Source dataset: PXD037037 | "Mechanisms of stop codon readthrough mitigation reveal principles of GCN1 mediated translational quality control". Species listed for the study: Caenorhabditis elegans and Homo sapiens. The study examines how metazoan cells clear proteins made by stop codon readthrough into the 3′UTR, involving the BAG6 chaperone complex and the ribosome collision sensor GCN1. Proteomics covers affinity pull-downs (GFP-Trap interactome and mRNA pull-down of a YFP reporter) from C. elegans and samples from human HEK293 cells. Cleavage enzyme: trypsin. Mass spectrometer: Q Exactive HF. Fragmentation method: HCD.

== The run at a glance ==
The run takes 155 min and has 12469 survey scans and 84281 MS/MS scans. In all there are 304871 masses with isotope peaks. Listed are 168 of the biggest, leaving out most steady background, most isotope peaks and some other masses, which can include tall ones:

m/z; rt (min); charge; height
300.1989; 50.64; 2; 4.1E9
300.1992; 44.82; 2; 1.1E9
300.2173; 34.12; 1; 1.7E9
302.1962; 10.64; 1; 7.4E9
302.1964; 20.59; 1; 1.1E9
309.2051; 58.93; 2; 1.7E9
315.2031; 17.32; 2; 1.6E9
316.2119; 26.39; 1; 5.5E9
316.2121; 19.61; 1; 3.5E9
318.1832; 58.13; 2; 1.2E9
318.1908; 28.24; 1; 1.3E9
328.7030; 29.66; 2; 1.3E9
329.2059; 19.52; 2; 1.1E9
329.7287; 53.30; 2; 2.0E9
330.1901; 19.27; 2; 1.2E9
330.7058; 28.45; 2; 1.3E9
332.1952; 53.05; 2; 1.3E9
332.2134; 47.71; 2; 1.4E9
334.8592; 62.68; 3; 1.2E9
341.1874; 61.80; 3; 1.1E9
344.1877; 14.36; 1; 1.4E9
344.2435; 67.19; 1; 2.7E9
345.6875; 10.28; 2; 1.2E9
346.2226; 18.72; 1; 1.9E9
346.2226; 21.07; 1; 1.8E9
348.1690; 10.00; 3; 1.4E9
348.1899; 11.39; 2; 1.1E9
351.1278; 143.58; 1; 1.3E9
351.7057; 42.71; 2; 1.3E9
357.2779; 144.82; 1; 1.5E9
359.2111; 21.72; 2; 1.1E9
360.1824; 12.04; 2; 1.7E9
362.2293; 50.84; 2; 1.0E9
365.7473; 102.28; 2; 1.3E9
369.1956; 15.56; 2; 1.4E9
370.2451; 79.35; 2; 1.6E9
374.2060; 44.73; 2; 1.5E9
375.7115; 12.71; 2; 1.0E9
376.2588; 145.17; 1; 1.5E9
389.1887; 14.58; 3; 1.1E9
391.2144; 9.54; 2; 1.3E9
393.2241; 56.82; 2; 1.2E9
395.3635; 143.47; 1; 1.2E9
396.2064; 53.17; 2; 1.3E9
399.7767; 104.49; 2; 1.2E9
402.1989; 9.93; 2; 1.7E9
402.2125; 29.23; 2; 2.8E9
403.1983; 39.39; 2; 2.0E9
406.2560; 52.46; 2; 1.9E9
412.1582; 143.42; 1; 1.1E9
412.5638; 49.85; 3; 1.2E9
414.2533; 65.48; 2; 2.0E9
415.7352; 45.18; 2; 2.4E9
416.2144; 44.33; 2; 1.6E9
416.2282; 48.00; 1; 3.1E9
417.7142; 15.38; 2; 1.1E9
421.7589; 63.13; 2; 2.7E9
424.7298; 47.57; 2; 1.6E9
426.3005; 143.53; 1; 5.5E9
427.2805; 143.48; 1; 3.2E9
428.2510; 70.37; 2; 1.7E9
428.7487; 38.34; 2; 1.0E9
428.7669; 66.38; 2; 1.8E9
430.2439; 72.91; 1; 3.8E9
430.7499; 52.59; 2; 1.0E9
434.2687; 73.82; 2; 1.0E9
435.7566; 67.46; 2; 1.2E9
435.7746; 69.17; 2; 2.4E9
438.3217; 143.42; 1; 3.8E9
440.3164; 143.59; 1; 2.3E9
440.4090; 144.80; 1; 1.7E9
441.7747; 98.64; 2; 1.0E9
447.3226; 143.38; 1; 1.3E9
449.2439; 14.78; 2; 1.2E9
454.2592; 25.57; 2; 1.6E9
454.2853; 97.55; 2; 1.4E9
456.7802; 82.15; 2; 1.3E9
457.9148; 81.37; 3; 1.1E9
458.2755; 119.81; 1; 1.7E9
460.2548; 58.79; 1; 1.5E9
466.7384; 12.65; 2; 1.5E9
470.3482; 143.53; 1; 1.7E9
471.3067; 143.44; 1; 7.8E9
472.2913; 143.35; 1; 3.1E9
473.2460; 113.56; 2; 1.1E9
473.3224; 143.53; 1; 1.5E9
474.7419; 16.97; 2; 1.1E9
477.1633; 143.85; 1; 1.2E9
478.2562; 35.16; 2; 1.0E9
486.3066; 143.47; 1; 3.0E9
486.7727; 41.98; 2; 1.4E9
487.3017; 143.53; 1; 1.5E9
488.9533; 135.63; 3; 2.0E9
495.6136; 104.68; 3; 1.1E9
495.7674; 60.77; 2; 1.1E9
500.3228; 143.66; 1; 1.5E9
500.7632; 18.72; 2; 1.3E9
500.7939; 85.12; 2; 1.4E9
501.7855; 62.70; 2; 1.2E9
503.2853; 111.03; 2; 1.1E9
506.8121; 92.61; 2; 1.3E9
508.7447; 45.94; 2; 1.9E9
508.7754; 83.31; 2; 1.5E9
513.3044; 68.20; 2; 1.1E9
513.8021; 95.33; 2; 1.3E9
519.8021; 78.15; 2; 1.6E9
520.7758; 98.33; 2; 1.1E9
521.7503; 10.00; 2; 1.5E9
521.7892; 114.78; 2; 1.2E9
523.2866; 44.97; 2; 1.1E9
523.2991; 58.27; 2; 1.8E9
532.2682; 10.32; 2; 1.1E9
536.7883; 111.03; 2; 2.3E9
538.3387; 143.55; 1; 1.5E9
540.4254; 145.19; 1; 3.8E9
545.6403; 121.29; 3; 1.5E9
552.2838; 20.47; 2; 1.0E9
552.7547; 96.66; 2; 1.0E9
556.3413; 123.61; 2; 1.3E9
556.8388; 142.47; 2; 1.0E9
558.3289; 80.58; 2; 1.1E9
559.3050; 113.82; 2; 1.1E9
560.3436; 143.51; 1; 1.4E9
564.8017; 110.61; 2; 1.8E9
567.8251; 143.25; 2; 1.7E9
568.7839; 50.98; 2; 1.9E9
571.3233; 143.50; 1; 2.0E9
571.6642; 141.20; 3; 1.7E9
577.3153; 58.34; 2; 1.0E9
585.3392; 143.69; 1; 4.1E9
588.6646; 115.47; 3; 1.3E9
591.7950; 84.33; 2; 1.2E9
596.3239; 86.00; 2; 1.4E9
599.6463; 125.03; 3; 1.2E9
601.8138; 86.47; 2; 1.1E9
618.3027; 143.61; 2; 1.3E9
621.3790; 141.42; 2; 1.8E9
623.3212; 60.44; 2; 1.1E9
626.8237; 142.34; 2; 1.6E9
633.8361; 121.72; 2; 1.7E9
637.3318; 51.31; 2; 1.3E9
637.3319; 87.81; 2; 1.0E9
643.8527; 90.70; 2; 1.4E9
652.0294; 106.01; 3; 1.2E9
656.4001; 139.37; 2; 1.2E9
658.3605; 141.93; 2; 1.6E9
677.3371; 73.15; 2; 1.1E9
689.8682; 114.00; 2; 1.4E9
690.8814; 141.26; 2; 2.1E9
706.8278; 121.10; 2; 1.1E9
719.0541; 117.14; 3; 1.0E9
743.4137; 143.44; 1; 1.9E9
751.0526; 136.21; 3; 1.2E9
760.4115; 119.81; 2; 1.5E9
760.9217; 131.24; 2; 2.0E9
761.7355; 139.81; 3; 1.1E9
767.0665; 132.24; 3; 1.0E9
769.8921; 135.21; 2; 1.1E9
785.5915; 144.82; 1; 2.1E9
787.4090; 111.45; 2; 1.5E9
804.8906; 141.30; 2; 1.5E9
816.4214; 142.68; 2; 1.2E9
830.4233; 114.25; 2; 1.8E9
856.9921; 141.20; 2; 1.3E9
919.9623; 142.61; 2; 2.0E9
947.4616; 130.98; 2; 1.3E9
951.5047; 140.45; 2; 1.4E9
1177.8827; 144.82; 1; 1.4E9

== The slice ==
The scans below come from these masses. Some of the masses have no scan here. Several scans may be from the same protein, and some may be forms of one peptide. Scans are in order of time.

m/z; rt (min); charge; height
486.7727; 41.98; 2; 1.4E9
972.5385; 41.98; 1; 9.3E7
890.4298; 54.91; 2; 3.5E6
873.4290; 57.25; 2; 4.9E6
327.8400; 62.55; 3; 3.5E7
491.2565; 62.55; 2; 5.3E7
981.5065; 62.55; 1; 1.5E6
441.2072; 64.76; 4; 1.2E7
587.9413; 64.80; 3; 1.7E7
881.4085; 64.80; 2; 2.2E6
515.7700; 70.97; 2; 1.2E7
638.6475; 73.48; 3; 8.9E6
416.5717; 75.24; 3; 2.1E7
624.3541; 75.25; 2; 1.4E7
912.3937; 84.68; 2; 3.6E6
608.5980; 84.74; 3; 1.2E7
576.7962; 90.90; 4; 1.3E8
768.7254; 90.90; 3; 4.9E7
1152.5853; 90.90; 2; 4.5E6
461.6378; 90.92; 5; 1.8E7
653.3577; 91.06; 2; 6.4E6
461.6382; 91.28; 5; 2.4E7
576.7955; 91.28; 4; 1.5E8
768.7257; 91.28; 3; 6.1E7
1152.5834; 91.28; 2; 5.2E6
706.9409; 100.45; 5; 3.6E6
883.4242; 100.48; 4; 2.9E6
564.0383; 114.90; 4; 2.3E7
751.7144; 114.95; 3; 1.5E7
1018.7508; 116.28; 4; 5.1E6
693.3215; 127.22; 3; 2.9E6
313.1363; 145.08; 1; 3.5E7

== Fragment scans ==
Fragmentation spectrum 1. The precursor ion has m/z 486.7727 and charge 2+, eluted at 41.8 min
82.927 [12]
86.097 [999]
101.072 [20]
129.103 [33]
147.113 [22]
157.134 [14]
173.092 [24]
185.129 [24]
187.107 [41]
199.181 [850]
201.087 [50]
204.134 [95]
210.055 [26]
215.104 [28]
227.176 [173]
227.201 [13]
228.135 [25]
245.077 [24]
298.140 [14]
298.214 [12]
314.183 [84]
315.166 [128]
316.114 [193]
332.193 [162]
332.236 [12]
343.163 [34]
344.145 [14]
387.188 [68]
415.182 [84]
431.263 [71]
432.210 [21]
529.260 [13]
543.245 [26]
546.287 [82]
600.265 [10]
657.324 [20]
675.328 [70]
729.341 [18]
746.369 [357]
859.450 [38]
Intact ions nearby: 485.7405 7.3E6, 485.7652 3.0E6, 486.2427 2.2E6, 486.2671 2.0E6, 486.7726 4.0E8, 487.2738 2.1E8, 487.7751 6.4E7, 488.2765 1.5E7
Candidate sequences:
1) LIAEDVQGK (prob. 99%)
From: Small ribosomal subunit protein eS1 (rps-3A, P48154)
Fragment ions:
immonium L/I	86.097
immonium Q	101.072
y1-H2O	129.103
y1	147.113
IA-CO internal	157.134
AE-CO internal	173.092
IA internal	185.129
y2-NH3	187.107
a2	199.181
AE internal	201.087
y2	204.134
DV internal	215.104
b2	227.176
VQ internal	228.135
ED internal	245.077
b3	298.214
y3-H2O	314.183
y3-NH3	315.166
AED internal	316.114
y3	332.193
DVQ internal	343.163
EDV internal	344.145
AEDV internal	415.182
y4	431.263
y5-NH3	529.260
y5	546.287
y6-H2O	657.324
y6	675.328
y7-NH3	729.341
y7	746.369
y8	859.450

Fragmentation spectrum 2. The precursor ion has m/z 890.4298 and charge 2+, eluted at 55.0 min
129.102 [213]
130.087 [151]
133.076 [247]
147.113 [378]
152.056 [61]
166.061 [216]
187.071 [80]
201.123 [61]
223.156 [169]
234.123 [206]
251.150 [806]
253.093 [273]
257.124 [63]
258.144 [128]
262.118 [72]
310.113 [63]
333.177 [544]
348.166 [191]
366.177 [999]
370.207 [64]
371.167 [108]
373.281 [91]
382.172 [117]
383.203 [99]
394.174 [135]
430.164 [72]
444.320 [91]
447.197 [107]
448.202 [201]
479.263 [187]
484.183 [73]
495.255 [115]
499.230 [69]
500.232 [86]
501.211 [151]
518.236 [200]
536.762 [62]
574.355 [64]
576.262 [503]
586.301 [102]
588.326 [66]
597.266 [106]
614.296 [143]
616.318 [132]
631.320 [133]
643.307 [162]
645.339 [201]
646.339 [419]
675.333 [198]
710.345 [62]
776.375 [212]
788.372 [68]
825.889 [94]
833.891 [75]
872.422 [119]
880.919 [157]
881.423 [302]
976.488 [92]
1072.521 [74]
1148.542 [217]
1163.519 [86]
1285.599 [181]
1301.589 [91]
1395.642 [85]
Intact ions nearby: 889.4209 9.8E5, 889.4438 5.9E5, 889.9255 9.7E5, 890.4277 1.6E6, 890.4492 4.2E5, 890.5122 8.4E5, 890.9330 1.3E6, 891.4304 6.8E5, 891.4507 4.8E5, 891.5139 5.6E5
Candidate sequences:
1) LHDLH(ox)GDSITVGADGEK (prob. 40%)
From: Small ribosomal subunit protein eS1 (rps-3A, P48154), if the peptide is right
Fragment ions:
y1-H2O	129.102
y1-NH3	130.087
y1	147.113
AD internal	187.071
SI internal	201.123
a2	223.156
b2	251.150
HD internal	253.093
y2-H2O	258.144
y3	333.177
b3-H2O	348.166
b3	366.177
DLH(ox) internal	382.172
y4	448.202
b4	479.263
y6	576.262
b5-H2O	614.296
b12^2	631.320
y7	675.333
y8	776.375
y16^2	833.891
y9-NH3	872.422
precursor-H2O^2	881.423
y10	976.488
y12	1148.542
y13	1301.589

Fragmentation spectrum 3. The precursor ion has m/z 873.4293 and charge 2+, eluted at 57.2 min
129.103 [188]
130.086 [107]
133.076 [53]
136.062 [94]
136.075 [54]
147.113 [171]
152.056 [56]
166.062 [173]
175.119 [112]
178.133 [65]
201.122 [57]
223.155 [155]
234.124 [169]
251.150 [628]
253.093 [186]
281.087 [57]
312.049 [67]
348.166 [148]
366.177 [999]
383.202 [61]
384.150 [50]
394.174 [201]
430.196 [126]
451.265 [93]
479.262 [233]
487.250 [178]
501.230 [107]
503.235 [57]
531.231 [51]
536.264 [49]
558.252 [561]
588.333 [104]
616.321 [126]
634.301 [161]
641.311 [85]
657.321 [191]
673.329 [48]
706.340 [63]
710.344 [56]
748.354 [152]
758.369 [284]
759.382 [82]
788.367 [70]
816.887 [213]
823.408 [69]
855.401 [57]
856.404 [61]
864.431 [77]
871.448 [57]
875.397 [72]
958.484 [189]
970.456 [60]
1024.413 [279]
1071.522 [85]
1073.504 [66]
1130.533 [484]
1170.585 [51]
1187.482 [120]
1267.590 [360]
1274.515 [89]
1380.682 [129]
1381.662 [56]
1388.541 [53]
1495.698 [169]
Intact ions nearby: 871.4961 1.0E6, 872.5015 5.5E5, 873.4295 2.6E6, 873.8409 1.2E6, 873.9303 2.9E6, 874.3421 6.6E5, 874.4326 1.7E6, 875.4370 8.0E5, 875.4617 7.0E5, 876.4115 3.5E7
Candidate sequences:
1) LHDLHGDSITVGAD(-h2o)GEK (prob. 65%)
2) LHDLHGDSITVGADGE(-h2o)K (prob. 25%)
The doubt is over which residue is modified.
From: Small ribosomal subunit protein eS1 (rps-3A, P48154)
Fragment ions (first sequence):
y1-H2O	129.103
y1-NH3	130.086
y1	147.113
SI internal	201.122
a2	223.155
b2	251.150
HD internal	253.093
b3-H2O	348.166
b3	366.177
y4	430.196
a4	451.265
b4	479.262
y5	501.230
HDLH internal	503.235
b10-H2O^2	536.264
y6	558.252
b5	616.321
y13^2	634.301
y7	657.321
y15^2	748.354
y8	758.369
b7	788.367
y16^2	816.887
y9	871.448
b8	875.397
y10	958.484
b10-H2O	1071.522
y11	1073.504
y12	1130.533
b11-H2O	1170.585
y13	1267.590
y14	1380.682
y15	1495.698

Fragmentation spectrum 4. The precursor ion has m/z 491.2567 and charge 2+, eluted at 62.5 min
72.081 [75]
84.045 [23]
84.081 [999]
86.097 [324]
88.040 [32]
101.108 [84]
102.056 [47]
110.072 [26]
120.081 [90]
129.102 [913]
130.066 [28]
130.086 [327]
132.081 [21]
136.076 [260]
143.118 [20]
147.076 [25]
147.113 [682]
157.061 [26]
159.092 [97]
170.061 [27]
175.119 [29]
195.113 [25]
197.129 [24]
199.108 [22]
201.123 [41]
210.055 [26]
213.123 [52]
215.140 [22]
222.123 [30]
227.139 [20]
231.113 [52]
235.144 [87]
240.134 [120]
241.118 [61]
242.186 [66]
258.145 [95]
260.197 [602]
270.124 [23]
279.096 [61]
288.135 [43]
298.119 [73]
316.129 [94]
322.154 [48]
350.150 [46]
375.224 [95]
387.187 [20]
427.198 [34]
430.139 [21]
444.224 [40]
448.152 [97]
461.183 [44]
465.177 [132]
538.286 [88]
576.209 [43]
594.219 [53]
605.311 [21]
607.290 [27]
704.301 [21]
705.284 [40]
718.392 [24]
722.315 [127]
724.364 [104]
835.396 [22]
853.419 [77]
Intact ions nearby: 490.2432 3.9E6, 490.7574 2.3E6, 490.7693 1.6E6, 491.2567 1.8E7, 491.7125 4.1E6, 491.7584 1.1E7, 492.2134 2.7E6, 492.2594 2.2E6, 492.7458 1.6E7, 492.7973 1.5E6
Candidate sequences:
1) KEWYDIK (prob. 99%)
From: Small ribosomal subunit protein eS1 (rps-3A, P48154)
Fragment ions:
immonium E-H2O	84.045
immonium K-NH3	84.081
immonium L/I	86.097
immonium D	88.040
a1	101.108
immonium E	102.056
y1-H2O	129.102
y1-NH3	130.086
immonium Y	136.076
y1	147.113
immonium W	159.092
b2-H2O	240.134
b2-NH3	241.118
y2-H2O	242.186
b2	258.145
y2	260.197
YD internal	279.096
EW-CO internal	288.135
EW-H2O internal	298.119
EW internal	316.129
WY-CO internal	322.154
WY internal	350.150
y3	375.224
b3-NH3	427.198
b3	444.224
WYD internal	465.177
y4	538.286
EWYD internal	594.219
b4	607.290
b5-H2O	704.301
b5-NH3	705.284
b5	722.315
y5	724.364
b6	835.396

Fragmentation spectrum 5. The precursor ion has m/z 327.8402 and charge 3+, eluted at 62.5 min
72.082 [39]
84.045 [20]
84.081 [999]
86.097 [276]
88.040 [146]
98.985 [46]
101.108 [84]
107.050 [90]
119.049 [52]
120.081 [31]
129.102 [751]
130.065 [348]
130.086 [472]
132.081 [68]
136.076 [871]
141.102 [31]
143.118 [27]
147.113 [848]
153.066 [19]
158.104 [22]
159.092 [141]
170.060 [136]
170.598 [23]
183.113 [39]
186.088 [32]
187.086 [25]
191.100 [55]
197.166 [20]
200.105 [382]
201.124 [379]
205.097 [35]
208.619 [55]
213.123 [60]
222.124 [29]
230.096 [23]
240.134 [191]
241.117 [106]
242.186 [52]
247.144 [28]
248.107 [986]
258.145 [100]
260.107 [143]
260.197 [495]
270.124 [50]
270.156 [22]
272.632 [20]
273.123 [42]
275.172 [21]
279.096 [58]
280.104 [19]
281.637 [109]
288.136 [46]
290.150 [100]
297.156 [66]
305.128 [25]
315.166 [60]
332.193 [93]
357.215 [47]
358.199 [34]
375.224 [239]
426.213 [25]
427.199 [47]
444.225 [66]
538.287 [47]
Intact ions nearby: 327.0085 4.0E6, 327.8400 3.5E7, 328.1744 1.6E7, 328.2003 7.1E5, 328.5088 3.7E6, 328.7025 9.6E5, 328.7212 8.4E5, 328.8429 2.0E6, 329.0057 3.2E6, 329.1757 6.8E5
The same neutral mass as scan 4, in a different charge state and at about the same time. Recurring here: scan 4's b2, b3, y1, y2, y3 and y4.
Candidate sequences:
1) KEWYDIK (prob. 99%)
From: Small ribosomal subunit protein eS1 (rps-3A, P48154)
Fragment ions:
immonium E-H2O	84.045
immonium K-NH3	84.081
immonium L/I	86.097
immonium D	88.040
a1	101.108
y1-H2O	129.102
y1-NH3	130.086
immonium Y	136.076
y1	147.113
immonium W	159.092
b2-H2O	240.134
b2-NH3	241.117
y2-H2O	242.186
b2	258.145
y2	260.197
YD internal	279.096
y3-H2O	357.215
y3-NH3	358.199
y3	375.224
b3-H2O	426.213
b3-NH3	427.199
b3	444.225
y4	538.287

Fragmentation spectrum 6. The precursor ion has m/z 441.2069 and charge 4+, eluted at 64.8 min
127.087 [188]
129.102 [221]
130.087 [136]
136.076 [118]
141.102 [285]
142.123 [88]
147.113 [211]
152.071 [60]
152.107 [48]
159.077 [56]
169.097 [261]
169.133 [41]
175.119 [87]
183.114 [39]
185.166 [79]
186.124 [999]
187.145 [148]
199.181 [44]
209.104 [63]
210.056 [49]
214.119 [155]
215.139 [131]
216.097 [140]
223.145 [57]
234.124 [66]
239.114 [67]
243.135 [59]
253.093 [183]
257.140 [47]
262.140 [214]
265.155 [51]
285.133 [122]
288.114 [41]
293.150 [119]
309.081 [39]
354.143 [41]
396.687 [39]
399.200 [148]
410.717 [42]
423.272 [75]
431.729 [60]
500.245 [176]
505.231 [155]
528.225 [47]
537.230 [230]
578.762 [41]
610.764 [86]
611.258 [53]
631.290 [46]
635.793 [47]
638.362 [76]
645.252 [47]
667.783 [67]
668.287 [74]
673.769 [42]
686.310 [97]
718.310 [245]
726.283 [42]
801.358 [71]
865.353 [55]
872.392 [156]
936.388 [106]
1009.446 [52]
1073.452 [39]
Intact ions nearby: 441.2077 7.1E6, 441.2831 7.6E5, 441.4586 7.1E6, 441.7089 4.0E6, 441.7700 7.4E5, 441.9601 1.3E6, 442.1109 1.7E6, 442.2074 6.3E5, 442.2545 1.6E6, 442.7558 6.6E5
Candidate sequences:
1) NVLTNFHAM(ox)SMTHDK (prob. 90%)
2) NVLTNFHAMSM(ox)THDK (prob. 10%)
The doubt is over which residue is modified.
From: Small ribosomal subunit protein eS1 (rps-3A, P48154)
Fragment ions (first sequence):
y1-H2O	129.102
y1-NH3	130.087
y1	147.113
a2	186.124
LT-CO internal	187.145
HA internal	209.104
b2	214.119
LT internal	215.139
TN internal	216.097
TH internal	239.114
HD internal	253.093
FH-CO internal	257.140
y2	262.140
FH internal	285.133
THD internal	354.143
y3	399.200
y4	500.245
y9-CH4SO^2	505.231
y9-H2O^2	528.225
y9^2	537.230
y10-CH4SO^2	578.762
y10^2	610.764
y5	631.290
y11^2	667.783
y11^2 isotope	668.287
y6	718.310
y7-CH4SO	801.358
y7	865.353
y8-CH4SO	872.392
y8	936.388
y9	1073.452

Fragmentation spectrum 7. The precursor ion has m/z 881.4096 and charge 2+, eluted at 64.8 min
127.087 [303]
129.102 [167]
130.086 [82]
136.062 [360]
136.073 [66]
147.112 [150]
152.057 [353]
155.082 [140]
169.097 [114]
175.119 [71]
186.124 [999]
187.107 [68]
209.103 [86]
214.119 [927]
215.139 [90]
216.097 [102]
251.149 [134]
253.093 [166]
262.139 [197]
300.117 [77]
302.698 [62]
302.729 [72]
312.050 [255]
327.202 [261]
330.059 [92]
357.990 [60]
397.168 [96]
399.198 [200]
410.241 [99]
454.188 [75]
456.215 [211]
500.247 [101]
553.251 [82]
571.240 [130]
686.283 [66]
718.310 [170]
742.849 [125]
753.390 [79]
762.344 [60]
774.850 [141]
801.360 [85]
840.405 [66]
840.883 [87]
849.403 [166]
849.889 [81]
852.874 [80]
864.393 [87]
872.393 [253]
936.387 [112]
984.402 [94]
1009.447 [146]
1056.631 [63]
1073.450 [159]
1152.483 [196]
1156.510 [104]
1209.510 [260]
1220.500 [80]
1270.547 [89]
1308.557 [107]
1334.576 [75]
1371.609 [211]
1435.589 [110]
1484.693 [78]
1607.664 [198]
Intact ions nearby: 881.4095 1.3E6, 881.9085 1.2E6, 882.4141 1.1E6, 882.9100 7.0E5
Same neutral mass as scan 6, at another charge and at about the same time. Shared peaks include that scan's b2, y1, y2, y3, y4, y6, y8 and y9.
Candidate sequences:
1) NVLTNFHAM(ox)SMTHDK (prob. 60%)
2) NVLTNFHAMSM(ox)THDK (prob. 35%)
The doubt is over which residue is modified.
From: Small ribosomal subunit protein eS1 (rps-3A, P48154)
Fragment ions (first sequence):
y1-H2O	129.102
y1-NH3	130.086
y1	147.112
a2	186.124
HA internal	209.103
b2	214.119
LT internal	215.139
TN internal	216.097
HD internal	253.093
y2	262.139
b3	327.202
y3	399.198
b4-H2O	410.241
y4	500.247
y6	718.310
y13-CH4SO^2	742.849
y13^2	774.850
y7-CH4SO	801.360
precursor-CH4SO^2	849.403
precursor-H2O^2	872.393
y8	936.387
y9-CH4SO	1009.447
y9	1073.450
y11	1334.576
y12-CH4SO	1371.609
y12	1435.589
y13-CH4SO	1484.693

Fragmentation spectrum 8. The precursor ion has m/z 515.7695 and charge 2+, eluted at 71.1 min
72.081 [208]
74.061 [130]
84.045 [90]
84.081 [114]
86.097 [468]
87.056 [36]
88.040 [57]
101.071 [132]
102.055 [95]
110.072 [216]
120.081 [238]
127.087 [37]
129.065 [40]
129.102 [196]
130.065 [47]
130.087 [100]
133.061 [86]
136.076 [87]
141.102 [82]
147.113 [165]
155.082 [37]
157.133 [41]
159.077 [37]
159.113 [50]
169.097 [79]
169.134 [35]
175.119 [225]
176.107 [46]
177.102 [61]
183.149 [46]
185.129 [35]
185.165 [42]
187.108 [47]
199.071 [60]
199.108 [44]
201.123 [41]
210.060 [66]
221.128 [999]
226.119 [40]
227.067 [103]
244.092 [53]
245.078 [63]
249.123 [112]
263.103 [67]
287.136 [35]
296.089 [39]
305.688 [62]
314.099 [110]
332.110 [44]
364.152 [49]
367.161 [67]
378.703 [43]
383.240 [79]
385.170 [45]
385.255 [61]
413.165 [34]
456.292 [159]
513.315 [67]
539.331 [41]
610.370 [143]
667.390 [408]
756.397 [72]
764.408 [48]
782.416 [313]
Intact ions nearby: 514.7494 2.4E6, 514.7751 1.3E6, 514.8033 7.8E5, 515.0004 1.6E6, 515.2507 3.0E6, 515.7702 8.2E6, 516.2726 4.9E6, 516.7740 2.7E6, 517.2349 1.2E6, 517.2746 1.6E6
Candidate sequences:
1) TFDGPGPLAR (prob. 99%)
From: Endoprotease bli-4 (bli-4, P51559)
Fragment ions:
a1	74.061
immonium L/I	86.097
immonium D	88.040
immonium F	120.081
GP-CO internal	127.087
GP internal	155.082
LA-CO internal	157.133
y1	175.119
LA internal	185.129
a2	221.128
b2	249.123
FD internal	263.103
y6^2	305.688
b3	364.152
y4	456.292
y5	513.315
y6	610.370
y7	667.390
y8-H2O	764.408
y8	782.416

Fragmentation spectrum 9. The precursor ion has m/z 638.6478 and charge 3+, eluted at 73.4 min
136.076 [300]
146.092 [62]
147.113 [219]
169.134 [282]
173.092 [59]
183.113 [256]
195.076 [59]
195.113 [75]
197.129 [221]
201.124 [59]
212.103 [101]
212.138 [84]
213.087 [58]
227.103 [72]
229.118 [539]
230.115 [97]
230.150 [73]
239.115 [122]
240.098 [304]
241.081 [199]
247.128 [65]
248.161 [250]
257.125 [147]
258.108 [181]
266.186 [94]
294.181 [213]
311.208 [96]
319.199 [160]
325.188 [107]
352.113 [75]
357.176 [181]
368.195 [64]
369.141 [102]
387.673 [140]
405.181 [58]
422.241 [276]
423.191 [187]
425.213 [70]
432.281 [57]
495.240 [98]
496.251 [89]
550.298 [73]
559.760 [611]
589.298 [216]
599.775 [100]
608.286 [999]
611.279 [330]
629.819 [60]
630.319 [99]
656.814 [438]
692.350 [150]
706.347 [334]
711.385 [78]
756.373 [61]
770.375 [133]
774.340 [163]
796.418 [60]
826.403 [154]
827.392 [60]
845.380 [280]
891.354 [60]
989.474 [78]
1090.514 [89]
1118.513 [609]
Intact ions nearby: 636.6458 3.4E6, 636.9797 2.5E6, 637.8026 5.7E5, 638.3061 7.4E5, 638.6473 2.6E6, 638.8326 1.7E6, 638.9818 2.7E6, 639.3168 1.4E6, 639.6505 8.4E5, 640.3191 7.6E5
Candidate sequences:
1) KVDRPDDYEPPVQQEV (prob. 99%)
From: Small ribosomal subunit protein eS1 (rps-3A, P48154)
Fragment ions:
immonium Y	136.076
PV-CO internal	169.134
PP internal	195.113
PV internal	197.129
PD internal	213.087
EP internal	227.103
y2-H2O	229.118
QE-CO internal	230.115
QE-H2O internal	240.098
y2	247.128
QQ internal	257.125
QE internal	258.108
PPV internal	294.181
b3-H2O	325.188
y3-H2O	357.176
PPVQ internal	422.241
b8^2	495.240
PPVQQ internal	550.298
b9^2	559.760
b10-NH3^2	599.775
b10^2	608.286
b11^2	656.814
b12^2	706.347
b6	711.385
b13^2	770.375
y7	796.418
b7	826.403
b8	989.474
a9	1090.514
b9	1118.513

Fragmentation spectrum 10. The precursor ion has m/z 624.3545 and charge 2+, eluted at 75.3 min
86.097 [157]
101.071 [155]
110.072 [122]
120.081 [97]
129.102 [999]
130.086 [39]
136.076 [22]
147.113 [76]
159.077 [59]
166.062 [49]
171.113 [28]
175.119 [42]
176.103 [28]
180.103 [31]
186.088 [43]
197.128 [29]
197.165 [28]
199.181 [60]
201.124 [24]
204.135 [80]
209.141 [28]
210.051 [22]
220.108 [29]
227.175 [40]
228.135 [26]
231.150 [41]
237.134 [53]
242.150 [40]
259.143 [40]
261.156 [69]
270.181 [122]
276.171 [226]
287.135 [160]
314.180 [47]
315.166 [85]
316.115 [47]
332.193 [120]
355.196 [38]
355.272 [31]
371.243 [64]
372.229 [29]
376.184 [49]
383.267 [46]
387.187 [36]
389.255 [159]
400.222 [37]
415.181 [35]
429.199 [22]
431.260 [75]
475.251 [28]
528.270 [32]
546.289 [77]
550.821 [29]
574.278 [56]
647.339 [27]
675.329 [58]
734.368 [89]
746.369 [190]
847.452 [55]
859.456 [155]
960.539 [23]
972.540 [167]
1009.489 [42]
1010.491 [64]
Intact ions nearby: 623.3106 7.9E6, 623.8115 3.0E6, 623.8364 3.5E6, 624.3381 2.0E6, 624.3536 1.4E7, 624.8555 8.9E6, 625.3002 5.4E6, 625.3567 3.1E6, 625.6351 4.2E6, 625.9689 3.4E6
Against scan 1, the neutral mass is about 275.16 Da heavier. Recurring here: that scan's y1, y2, y3, y4, y5, y6, y7 and y8.
Candidate sequences:
1) FKLIAEDVQGK (prob. 99%)
From: Small ribosomal subunit protein eS1 (rps-3A, P48154)
Fragment ions:
immonium L/I	86.097
immonium Q	101.071
immonium F	120.081
y1-H2O	129.102
y1-NH3	130.086
y1	147.113
y2	204.135
b2-NH3	259.143
b2	276.171
y3-H2O	314.180
y3-NH3	315.166
AED internal	316.115
y3	332.193
KLI internal	355.272
b3-H2O	371.243
b3-NH3	372.229
b3	389.255
b7-H2O^2	400.222
AEDV internal	415.181
IAED internal	429.199
y4	431.260
y5	546.289
y10^2	550.821
y6	675.329
y7	746.369
y8	859.456
y9	972.540
Another precursor seems to contribute: TGQLLSTAVDNK, charge 2, m/z 623.84; its peaks: b2 159.077, y2 261.156, b3 287.135, y3 376.184, y4 475.251, y6 647.339, y7 734.368, y8 847.452, y9 960.539

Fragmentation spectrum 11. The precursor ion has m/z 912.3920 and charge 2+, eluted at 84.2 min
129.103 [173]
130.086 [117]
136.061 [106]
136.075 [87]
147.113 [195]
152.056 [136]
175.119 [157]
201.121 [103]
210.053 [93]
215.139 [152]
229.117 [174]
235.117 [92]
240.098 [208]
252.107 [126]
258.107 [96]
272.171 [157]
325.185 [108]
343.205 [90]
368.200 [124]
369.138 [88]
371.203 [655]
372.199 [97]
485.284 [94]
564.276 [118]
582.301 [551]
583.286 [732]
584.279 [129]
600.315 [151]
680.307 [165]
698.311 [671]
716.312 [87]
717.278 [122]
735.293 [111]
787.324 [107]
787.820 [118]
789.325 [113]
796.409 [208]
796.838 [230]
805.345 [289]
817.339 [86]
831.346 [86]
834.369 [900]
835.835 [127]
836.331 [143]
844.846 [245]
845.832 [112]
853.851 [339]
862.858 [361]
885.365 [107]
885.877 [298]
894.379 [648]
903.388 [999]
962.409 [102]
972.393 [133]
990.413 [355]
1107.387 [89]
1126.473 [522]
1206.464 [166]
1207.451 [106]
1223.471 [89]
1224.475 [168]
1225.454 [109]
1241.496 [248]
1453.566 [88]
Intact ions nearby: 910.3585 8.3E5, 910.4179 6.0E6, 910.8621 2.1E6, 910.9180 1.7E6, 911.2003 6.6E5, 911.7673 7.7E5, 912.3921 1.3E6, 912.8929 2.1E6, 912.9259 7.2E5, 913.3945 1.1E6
Candidate sequences:
1) VDRPDDYEPPVQQEV, carrying a calcium ion in place of two protons (+37.947 Da) at an undetermined site (prob. 90%)
From: Small ribosomal subunit protein eS1 (rps-3A, P48154)
Fragment ions:
immonium Y	136.075
PVQ internal	325.185
a3	343.205
b3	371.203
b5	583.286
b6-H2O	680.307
b6	698.311
PDDYEP internal	717.278
y13-NH3^2	796.838
y13^2	805.345
y7-NH3	817.339
y7	834.369
b14-H2O^2	844.846
b14^2	853.851
y14^2	862.858
precursor-H2O^2	903.388
b8-H2O	972.393
b8	990.413
y9	1126.473
y10-H2O	1223.471
y10-NH3	1224.475
y10	1241.496
y12	1453.566

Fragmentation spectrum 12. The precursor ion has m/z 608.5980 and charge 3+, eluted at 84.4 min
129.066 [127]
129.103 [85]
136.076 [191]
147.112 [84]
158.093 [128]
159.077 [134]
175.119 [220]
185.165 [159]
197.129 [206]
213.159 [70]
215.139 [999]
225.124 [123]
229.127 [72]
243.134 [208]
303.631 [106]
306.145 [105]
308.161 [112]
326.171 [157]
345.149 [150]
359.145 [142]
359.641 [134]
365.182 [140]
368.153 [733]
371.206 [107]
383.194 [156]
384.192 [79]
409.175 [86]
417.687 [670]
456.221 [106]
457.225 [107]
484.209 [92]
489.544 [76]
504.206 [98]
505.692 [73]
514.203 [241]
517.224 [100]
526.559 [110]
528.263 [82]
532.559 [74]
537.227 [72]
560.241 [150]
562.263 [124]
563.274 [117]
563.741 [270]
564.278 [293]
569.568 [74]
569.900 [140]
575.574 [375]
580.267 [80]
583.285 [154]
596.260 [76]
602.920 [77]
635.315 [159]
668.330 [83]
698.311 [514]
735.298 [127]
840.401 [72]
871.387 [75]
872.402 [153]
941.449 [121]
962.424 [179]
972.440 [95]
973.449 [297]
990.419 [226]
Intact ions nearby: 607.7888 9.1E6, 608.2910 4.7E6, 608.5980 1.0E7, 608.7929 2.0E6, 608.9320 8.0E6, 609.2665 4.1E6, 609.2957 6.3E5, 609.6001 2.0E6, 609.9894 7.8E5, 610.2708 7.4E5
Candidate sequences:
1) VDRPDDYEPPVQQEV, carrying a calcium ion in place of two protons (+37.947 Da) at an undetermined site (prob. 35%)
From: Small ribosomal subunit protein eS1 (rps-3A, P48154), if the peptide is right
Fragment ions:
immonium Y	136.076
b3	371.206
y14^3	575.574
b5	583.285
precursor-NH3^3	602.920
b6	698.311

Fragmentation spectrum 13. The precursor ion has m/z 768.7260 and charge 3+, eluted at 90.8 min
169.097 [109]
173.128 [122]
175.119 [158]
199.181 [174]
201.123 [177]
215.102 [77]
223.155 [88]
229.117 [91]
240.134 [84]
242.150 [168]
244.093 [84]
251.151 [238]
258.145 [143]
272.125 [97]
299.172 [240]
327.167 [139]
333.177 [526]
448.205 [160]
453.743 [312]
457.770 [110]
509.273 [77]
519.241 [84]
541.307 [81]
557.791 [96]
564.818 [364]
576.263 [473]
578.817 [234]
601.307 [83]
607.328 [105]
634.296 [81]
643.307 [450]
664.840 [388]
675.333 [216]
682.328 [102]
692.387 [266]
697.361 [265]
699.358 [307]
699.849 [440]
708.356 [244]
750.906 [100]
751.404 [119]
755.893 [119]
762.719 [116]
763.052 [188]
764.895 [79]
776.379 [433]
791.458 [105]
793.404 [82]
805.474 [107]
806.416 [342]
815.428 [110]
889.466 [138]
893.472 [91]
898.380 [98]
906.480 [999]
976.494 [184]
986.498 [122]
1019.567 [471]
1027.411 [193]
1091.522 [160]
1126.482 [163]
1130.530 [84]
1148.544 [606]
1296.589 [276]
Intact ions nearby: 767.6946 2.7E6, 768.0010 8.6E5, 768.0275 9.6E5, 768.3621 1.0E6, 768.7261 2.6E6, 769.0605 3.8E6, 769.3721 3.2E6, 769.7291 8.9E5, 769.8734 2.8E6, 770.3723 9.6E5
Candidate sequences:
1) VDLGRLHDLHGDSITVGADGEK (prob. 99%)
From: Small ribosomal subunit protein eS1 (rps-3A, P48154)
Fragment ions:
SI-CO internal	173.128
SI internal	201.123
b2	215.102
LH-CO internal	223.155
DL internal	229.117
GAD internal	244.093
LH internal	251.151
y2-H2O	258.145
y3	333.177
y4	448.205
b8^2	453.743
y5	519.241
b5	541.307
y6	576.263
b10^2	578.817
b11^2	607.328
y13-H2O^2	634.296
y13^2	643.307
b12^2	664.840
y7	675.333
y20^3	697.361
b13-H2O^2	699.358
y14^2	699.849
b13^2	708.356
b14-H2O^2	755.893
precursor-H2O^3	762.719
precursor-NH3^3	763.052
b14^2	764.895
y8	776.379
b7	791.458
b15-H2O^2	806.416
b15^2	815.428
y9	889.466
b17^2	893.472
b8	906.480
y10	976.494
b19^2	986.498
b9	1019.567
y11	1091.522
y12-H2O	1130.530
y12	1148.544

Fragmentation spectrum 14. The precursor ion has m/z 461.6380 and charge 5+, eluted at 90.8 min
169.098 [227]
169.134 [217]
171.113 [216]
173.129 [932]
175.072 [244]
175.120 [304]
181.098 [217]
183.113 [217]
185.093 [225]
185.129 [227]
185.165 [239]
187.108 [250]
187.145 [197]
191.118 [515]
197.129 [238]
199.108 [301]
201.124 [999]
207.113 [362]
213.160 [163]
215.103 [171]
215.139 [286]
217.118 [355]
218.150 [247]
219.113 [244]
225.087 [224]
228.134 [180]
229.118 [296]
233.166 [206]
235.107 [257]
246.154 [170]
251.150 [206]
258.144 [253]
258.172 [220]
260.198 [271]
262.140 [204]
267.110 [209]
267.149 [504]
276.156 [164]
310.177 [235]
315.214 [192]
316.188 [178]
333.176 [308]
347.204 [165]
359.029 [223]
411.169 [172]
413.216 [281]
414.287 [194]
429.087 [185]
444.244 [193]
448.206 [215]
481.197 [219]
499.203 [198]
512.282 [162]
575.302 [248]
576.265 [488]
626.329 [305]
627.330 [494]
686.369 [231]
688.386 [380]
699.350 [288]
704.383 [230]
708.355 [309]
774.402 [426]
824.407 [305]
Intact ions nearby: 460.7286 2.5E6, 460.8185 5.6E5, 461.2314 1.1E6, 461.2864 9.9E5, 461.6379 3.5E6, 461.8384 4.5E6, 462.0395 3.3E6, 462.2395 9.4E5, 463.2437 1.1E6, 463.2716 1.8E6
Same neutral mass as scan 13, in a different charge state and at about the same time. Recurring here: scan 13's b2, b13^2, y3, y4 and y6.
Candidate sequences:
1) VDLGRLHDLHGDSITVGADGEK (prob. 90%)
From: Small ribosomal subunit protein eS1 (rps-3A, P48154)
Fragment ions:
a2	187.108
b2	215.103
y2-H2O	258.144
y2	276.156
b3-H2O	310.177
y3	333.176
y4	448.206
y6	576.265
b13-H2O^2	699.350
b13^2	708.355

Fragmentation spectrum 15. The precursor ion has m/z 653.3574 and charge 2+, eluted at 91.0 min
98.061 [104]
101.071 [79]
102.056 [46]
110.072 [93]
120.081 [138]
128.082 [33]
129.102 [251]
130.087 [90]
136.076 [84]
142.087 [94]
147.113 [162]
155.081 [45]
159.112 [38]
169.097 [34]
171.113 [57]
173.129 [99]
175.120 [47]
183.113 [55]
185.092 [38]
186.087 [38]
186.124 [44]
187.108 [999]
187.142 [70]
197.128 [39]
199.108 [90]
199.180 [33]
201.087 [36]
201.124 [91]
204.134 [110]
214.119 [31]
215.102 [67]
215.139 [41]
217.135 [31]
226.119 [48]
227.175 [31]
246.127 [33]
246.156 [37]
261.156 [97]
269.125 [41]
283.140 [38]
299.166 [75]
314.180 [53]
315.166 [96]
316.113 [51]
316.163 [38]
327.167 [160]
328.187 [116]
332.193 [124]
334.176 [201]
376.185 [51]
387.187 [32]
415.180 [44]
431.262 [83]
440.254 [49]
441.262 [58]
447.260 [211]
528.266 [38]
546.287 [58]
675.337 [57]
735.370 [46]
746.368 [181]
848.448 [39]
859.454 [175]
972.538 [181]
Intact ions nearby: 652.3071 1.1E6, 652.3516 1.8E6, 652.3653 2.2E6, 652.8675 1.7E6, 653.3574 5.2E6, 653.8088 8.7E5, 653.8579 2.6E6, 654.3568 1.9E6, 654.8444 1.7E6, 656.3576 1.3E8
Against scan 10, the neutral mass is about 58.01 Da heavier. The peaks in common include scan 10's y2, y3, y4, y5, y6, y7, y8 and y9. Moved by the same mass: scan 10's b2 to 334.176, b3 to 447.260.
Candidate sequences:
1) FK(cm)LIAEDVQGK (prob. 75%)
From: Small ribosomal subunit protein eS1 (rps-3A, P48154), if the peptide is right
Fragment ions:
immonium Q	101.071
immonium E	102.056
immonium F	120.081
y1-H2O	129.102
y1-NH3	130.087
y1	147.113
QG internal	186.087
y2-H2O	186.124
y2-NH3	187.108
LI-CO internal	199.180
AE internal	201.087
y2	204.134
DV internal	215.102
LI internal	227.175
y3-H2O	314.180
y3-NH3	315.166
AED internal	316.113
b2-H2O	316.163
y3	332.193
b2	334.176
AEDV internal	415.180
y4	431.262
b3	447.260
y5	546.287
y6	675.337
y7	746.368
y8	859.454
y9	972.538

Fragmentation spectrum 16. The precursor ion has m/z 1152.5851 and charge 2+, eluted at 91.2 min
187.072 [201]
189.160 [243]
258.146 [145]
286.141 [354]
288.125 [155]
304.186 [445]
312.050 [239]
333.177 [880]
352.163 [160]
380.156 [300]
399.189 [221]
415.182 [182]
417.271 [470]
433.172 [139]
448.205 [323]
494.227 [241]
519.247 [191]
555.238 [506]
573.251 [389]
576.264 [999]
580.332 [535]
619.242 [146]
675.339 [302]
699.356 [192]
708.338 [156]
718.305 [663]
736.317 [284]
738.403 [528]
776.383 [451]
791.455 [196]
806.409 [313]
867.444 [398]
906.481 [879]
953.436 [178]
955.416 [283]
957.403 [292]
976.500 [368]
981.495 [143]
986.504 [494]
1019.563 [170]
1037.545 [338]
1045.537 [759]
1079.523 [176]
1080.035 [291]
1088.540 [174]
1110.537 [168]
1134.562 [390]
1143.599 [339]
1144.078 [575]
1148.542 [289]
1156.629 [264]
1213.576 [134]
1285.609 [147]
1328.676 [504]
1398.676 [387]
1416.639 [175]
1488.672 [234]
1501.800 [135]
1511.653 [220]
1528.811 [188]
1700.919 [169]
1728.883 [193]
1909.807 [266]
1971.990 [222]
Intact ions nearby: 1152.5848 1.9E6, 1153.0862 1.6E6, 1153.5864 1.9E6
The same neutral mass as scan 13, in a different charge state and at about the same time. Shared peaks include that scan's y3, y4, y5, y6, y7, y8, y10 and y12.
Candidate sequences:
1) VDLGRLHDLHGDSITVGADGEK (prob. 99%)
From: Small ribosomal subunit protein eS1 (rps-3A, P48154)
Fragment ions:
AD internal	187.072
y2-H2O	258.146
DLG internal	286.141
y3	333.177
y4	448.205
y5	519.247
y6	576.264
y7	675.339
b13-H2O^2	699.356
y8	776.383
b7	791.455
b15-H2O^2	806.409
b8	906.481
y10	976.500
b19^2	986.504
b9	1019.563
y20^2	1045.537
b21^2	1079.523
precursor-H2O^2	1143.599
precursor-NH3^2	1144.078
y12	1148.542
b10	1156.629
y13	1285.609
b12	1328.676
y14	1398.676
b14	1528.811
a16	1700.919
b16	1728.883
b19	1971.990

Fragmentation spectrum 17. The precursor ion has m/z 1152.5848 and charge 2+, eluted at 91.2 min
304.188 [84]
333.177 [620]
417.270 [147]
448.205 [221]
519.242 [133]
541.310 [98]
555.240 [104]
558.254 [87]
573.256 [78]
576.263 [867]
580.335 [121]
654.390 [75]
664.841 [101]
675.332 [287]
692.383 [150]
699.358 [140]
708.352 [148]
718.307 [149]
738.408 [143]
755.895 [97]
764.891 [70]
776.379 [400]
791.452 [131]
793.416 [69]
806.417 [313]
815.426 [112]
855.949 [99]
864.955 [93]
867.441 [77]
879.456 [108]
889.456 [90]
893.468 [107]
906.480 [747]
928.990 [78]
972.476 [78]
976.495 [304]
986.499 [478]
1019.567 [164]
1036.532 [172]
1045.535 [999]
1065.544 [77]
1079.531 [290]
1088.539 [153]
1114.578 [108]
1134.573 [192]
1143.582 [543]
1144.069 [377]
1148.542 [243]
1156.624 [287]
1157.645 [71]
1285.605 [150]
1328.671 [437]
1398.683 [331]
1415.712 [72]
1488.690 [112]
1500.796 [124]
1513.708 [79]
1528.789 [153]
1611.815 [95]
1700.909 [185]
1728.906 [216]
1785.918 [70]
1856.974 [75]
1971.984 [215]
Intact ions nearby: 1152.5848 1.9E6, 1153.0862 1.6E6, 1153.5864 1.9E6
Same precursor as scan 16 and at about the same time. The peaks in common include that scan's y6, y7, y8, y10, y12, y13, y14 and y20^2.
Candidate sequences:
1) VDLGRLHDLHGDSITVGADGEK (prob. 99%)
From: Small ribosomal subunit protein eS1 (rps-3A, P48154)
Fragment ions:
y3	333.177
y4	448.205
y5	519.242
b5	541.310
y6-H2O	558.254
y6	576.263
b6	654.390
b12^2	664.841
y7	675.332
b13-H2O^2	699.358
b13^2	708.352
b14-H2O^2	755.895
b14^2	764.891
y8	776.379
b7	791.452
b15-H2O^2	806.417
b15^2	815.426
b16-H2O^2	855.949
b16^2	864.955
y9	889.456
b17^2	893.468
b8	906.480
b18^2	928.990
y10	976.495
b19^2	986.499
b9	1019.567
y20-H2O^2	1036.532
y20^2	1045.535
b21^2	1079.531
precursor-H2O^2	1143.582
precursor-NH3^2	1144.069
y12	1148.542
b10	1156.624
y13	1285.605
b12	1328.671
y14	1398.683
b13	1415.712
a14	1500.796
y15	1513.708
b14	1528.789
b15-H2O	1611.815
a16	1700.909
b16	1728.906
b17	1785.918
b18	1856.974
b19	1971.984

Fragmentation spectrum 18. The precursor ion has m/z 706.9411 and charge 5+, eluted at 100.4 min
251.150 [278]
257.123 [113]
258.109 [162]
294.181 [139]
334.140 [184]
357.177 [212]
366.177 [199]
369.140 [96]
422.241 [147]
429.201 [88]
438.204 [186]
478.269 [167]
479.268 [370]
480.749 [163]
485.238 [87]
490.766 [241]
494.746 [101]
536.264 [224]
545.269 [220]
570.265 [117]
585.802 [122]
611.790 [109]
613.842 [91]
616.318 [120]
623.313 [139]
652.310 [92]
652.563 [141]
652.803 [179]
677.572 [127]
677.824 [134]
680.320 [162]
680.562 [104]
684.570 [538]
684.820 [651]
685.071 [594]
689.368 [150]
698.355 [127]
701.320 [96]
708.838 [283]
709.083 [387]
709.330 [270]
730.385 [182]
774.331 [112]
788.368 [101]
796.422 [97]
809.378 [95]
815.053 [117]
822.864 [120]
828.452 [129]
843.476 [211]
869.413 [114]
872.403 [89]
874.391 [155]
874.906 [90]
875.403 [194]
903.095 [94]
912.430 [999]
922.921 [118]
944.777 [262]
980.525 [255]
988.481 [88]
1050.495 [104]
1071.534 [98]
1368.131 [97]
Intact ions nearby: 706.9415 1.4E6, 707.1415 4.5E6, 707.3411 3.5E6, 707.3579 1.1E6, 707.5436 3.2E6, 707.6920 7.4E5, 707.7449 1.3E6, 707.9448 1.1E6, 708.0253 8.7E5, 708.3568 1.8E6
Candidate sequences:
1) LHDLHGDSITVGADGEKVDRPDDYEPPVQQEV (prob. 90%)
From: Small ribosomal subunit protein eS1 (rps-3A, P48154)
Fragment ions:
b2	251.150
PPV internal	294.181
y3-H2O	357.177
b3	366.177
PPVQ internal	422.241
b8-H2O^2	429.201
b8^2	438.204
b4	479.268
y4-H2O	485.238
b9^2	494.746
b10-H2O^2	536.264
b10^2	545.269
b11-H2O^2	585.802
b5	616.318
b12^2	623.313
b7	788.368
y7	796.422
b16^2	809.378
b23^3	815.053
b24^3	869.413
b8	875.403
b25^3	912.430
b26^3	944.777
b9	988.481
y18^2	1050.495
b10-H2O	1071.534
b25^2	1368.131
Another precursor seems to contribute: DAFVHIQEALNR, charge 2, m/z 706.87; its peaks: b3 334.140, b5 570.265, y6 730.385, y8 980.525

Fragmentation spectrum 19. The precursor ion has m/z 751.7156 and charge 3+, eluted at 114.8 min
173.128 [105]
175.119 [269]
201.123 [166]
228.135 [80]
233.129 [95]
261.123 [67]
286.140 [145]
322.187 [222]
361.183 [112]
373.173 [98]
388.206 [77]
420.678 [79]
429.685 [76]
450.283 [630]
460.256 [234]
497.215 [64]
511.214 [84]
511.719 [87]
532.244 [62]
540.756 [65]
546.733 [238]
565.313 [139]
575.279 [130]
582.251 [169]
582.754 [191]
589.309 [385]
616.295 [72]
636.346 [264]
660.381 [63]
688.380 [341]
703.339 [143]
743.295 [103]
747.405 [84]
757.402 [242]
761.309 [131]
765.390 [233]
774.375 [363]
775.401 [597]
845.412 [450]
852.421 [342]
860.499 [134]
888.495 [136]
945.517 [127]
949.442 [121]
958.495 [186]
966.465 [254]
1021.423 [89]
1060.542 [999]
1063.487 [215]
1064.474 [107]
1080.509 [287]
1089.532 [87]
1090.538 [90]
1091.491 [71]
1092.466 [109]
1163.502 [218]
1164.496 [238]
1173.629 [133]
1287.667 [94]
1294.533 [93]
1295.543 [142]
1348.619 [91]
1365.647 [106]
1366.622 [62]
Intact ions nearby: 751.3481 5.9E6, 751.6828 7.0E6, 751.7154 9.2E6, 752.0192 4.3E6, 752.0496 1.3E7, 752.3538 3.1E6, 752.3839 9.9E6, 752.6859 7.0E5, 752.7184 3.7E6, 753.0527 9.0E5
Candidate sequences:
1) GRVFEVSLGDLNNSEADFRK (prob. 99%)
From: Small ribosomal subunit protein eS1 (rps-3A, P48154)
Fragment ions:
SL-CO internal	173.128
SL internal	201.123
LN internal	228.135
LGD internal	286.140
SLGD internal	373.173
b7^2	388.206
y3	450.283
y9-NH3^2	532.244
y9^2	540.756
y4	565.313
b5	589.309
y5	636.346
a6	660.381
b6	688.380
b7-H2O	757.402
y6	765.390
y14-H2O^2	774.375
y7	852.421
a8	860.499
b8	888.495
b9	945.517
y8-NH3	949.442
y8	966.465
b10	1060.542
y9-NH3	1063.487
y9	1080.509
b11	1173.629
b12	1287.667
y12-NH3	1348.619
y12	1365.647
Another precursor seems to contribute: ADRDESSPYAAMLAAQDVADR, charge 3, m/z 751.35; its peaks: y1 175.119, y3 361.183, y4 460.256, y5 575.279, y6 703.339, b7 761.309, y8 845.412, y9 958.495, b9 1021.423, y10 1089.532, b10 1092.466, b11 1163.502, b12 1294.533

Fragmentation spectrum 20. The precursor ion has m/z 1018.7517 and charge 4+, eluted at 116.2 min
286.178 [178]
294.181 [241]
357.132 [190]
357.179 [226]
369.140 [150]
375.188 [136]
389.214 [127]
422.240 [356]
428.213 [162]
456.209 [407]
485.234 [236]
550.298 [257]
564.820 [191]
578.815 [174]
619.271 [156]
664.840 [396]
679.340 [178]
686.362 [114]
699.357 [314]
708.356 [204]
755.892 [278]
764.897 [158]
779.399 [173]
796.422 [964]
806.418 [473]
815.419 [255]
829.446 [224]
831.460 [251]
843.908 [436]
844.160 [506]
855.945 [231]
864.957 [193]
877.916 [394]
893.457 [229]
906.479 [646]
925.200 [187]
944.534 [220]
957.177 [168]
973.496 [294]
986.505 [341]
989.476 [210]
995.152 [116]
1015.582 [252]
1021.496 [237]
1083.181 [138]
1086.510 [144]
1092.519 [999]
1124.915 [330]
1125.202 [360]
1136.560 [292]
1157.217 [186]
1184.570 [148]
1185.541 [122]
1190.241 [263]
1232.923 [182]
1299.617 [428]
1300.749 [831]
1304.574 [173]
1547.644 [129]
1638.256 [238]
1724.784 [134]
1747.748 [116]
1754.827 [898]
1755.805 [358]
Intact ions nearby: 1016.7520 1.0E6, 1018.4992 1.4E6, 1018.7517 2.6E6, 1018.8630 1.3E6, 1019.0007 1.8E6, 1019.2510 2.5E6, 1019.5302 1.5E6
Candidate sequences:
1) VDLGRLHDLHGDSITVGADGEKVDRPDDYEPPVQQEV selected as M+1 (prob. 90%)
From: Small ribosomal subunit protein eS1 (rps-3A, P48154)
Fragment ions:
PPV internal	294.181
y3-H2O	357.179
y3	375.188
PPVQ internal	422.240
y4-H2O	485.234
PPVQQ internal	550.298
b10^2	578.815
b12^2	664.840
PPVQQE internal	679.340
y6	699.357
b13^2	708.356
b14-H2O^2	755.892
b14^2	764.897
y7-NH3	779.399
y7	796.422
b15-H2O^2	806.418
b15^2	815.419
b16-H2O^2	855.945
b16^2	864.957
b17^2	893.457
b8	906.479
b19^2	986.505
b28^3	995.152
b30^3	1092.519
b32^3	1157.217
y10-H2O	1185.541
b33^3	1190.241
b34^3	1232.923
b30^2	1638.256

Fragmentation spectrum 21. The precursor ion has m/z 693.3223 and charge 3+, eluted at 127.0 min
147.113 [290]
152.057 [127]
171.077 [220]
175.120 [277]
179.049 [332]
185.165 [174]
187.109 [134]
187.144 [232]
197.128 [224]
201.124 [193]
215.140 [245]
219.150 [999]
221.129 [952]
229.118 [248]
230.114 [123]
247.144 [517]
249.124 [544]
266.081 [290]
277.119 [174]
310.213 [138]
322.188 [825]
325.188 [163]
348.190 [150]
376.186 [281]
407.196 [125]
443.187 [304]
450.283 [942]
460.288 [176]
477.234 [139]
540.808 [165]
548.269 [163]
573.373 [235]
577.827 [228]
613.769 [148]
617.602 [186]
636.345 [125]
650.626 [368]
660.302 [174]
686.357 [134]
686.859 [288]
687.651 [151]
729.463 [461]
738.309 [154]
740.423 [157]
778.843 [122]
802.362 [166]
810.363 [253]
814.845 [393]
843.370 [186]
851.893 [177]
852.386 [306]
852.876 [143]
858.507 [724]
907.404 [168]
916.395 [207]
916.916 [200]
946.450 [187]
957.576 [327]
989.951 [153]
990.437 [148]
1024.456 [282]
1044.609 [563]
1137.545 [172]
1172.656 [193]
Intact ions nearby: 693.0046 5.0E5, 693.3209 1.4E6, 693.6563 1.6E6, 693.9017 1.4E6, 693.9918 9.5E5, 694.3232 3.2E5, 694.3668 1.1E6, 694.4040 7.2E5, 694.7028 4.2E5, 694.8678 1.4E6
Candidate sequences:
1) VFEVSLGDLNNSEADFRK plus a calcium ion in place of two protons (+37.947 Da), site not determined (prob. 40%)
From: Small ribosomal subunit protein eS1 (rps-3A, P48154), if the peptide is right
Fragment ions:
y1	147.113
a2	219.150
b2	247.144
a3	348.190
b3	376.186
y3	450.283
y5	636.345
y17^3	660.302
precursor-NH3^3	687.651
y14^2	802.362
y15-NH3^2	843.370
y15^2	851.893
y16-H2O^2	907.404
y16^2	916.395
y17^2	989.951

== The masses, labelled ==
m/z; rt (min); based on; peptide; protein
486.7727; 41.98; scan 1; LIAEDVQGK; rps-3A
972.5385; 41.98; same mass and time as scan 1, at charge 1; LIAEDVQGK; rps-3A
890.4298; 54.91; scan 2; LHDLH(ox)GDSITVGADGEK (only a guess); rps-3A, if the peptide is right
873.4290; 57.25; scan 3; LHDLHGDSITVGAD(-h2o)GEK (site uncertain); rps-3A
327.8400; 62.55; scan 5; KEWYDIK; rps-3A
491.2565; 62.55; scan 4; KEWYDIK; rps-3A
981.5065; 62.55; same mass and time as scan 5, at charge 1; KEWYDIK; rps-3A
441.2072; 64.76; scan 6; NVLTNFHAM(ox)SMTHDK (site uncertain); rps-3A
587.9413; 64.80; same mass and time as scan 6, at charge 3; NVLTNFHAM(ox)SMTHDK (site uncertain); rps-3A
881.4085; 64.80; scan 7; NVLTNFHAM(ox)SMTHDK (site uncertain); rps-3A
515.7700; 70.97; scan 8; TFDGPGPLAR; bli-4
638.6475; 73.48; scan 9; KVDRPDDYEPPVQQEV; rps-3A
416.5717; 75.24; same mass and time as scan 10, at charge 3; FKLIAEDVQGK; rps-3A
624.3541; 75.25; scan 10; FKLIAEDVQGK; rps-3A
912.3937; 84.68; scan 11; VDRPDDYEPPVQQEV with a calcium ion in place of two protons (+37.947 Da) (unlocalised); rps-3A
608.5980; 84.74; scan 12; VDRPDDYEPPVQQEV, carrying a calcium ion in place of two protons (+37.947 Da) at an undetermined site (only a guess); rps-3A, if the peptide is right
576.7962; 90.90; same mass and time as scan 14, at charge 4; VDLGRLHDLHGDSITVGADGEK; rps-3A
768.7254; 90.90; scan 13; VDLGRLHDLHGDSITVGADGEK; rps-3A
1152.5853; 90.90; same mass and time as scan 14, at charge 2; VDLGRLHDLHGDSITVGADGEK; rps-3A
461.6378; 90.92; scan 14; VDLGRLHDLHGDSITVGADGEK; rps-3A
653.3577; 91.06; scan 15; FK(cm)LIAEDVQGK (uncertain); rps-3A, if the peptide is right
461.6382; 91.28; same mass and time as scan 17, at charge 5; VDLGRLHDLHGDSITVGADGEK; rps-3A
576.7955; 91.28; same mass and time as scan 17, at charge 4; VDLGRLHDLHGDSITVGADGEK; rps-3A
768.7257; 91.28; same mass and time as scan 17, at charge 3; VDLGRLHDLHGDSITVGADGEK; rps-3A
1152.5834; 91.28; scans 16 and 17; VDLGRLHDLHGDSITVGADGEK; rps-3A
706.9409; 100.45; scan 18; LHDLHGDSITVGADGEKVDRPDDYEPPVQQEV; rps-3A
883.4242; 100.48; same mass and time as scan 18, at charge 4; LHDLHGDSITVGADGEKVDRPDDYEPPVQQEV; rps-3A
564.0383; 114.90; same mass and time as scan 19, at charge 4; GRVFEVSLGDLNNSEADFRK; rps-3A
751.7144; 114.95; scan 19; GRVFEVSLGDLNNSEADFRK; rps-3A
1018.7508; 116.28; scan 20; VDLGRLHDLHGDSITVGADGEKVDRPDDYEPPVQQEV selected as M+1; rps-3A
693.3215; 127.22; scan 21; VFEVSLGDLNNSEADFRK with a calcium ion in place of two protons (+37.947 Da); the site is not settled (only a guess); rps-3A, if the peptide is right
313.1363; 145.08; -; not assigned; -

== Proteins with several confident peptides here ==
- Scans 1, 3, 4, 5, 6, 7, 9, 10, 11, 13, 14, 16, 17, 18, 19 and 20: 11 peptides of Small ribosomal subunit protein eS1 (rps-3A, P48154). These scans cover residues 26-32, 62-107 and 221-257 of its 257 residues. Scans 2, 12, 15 and 21 may belong here too.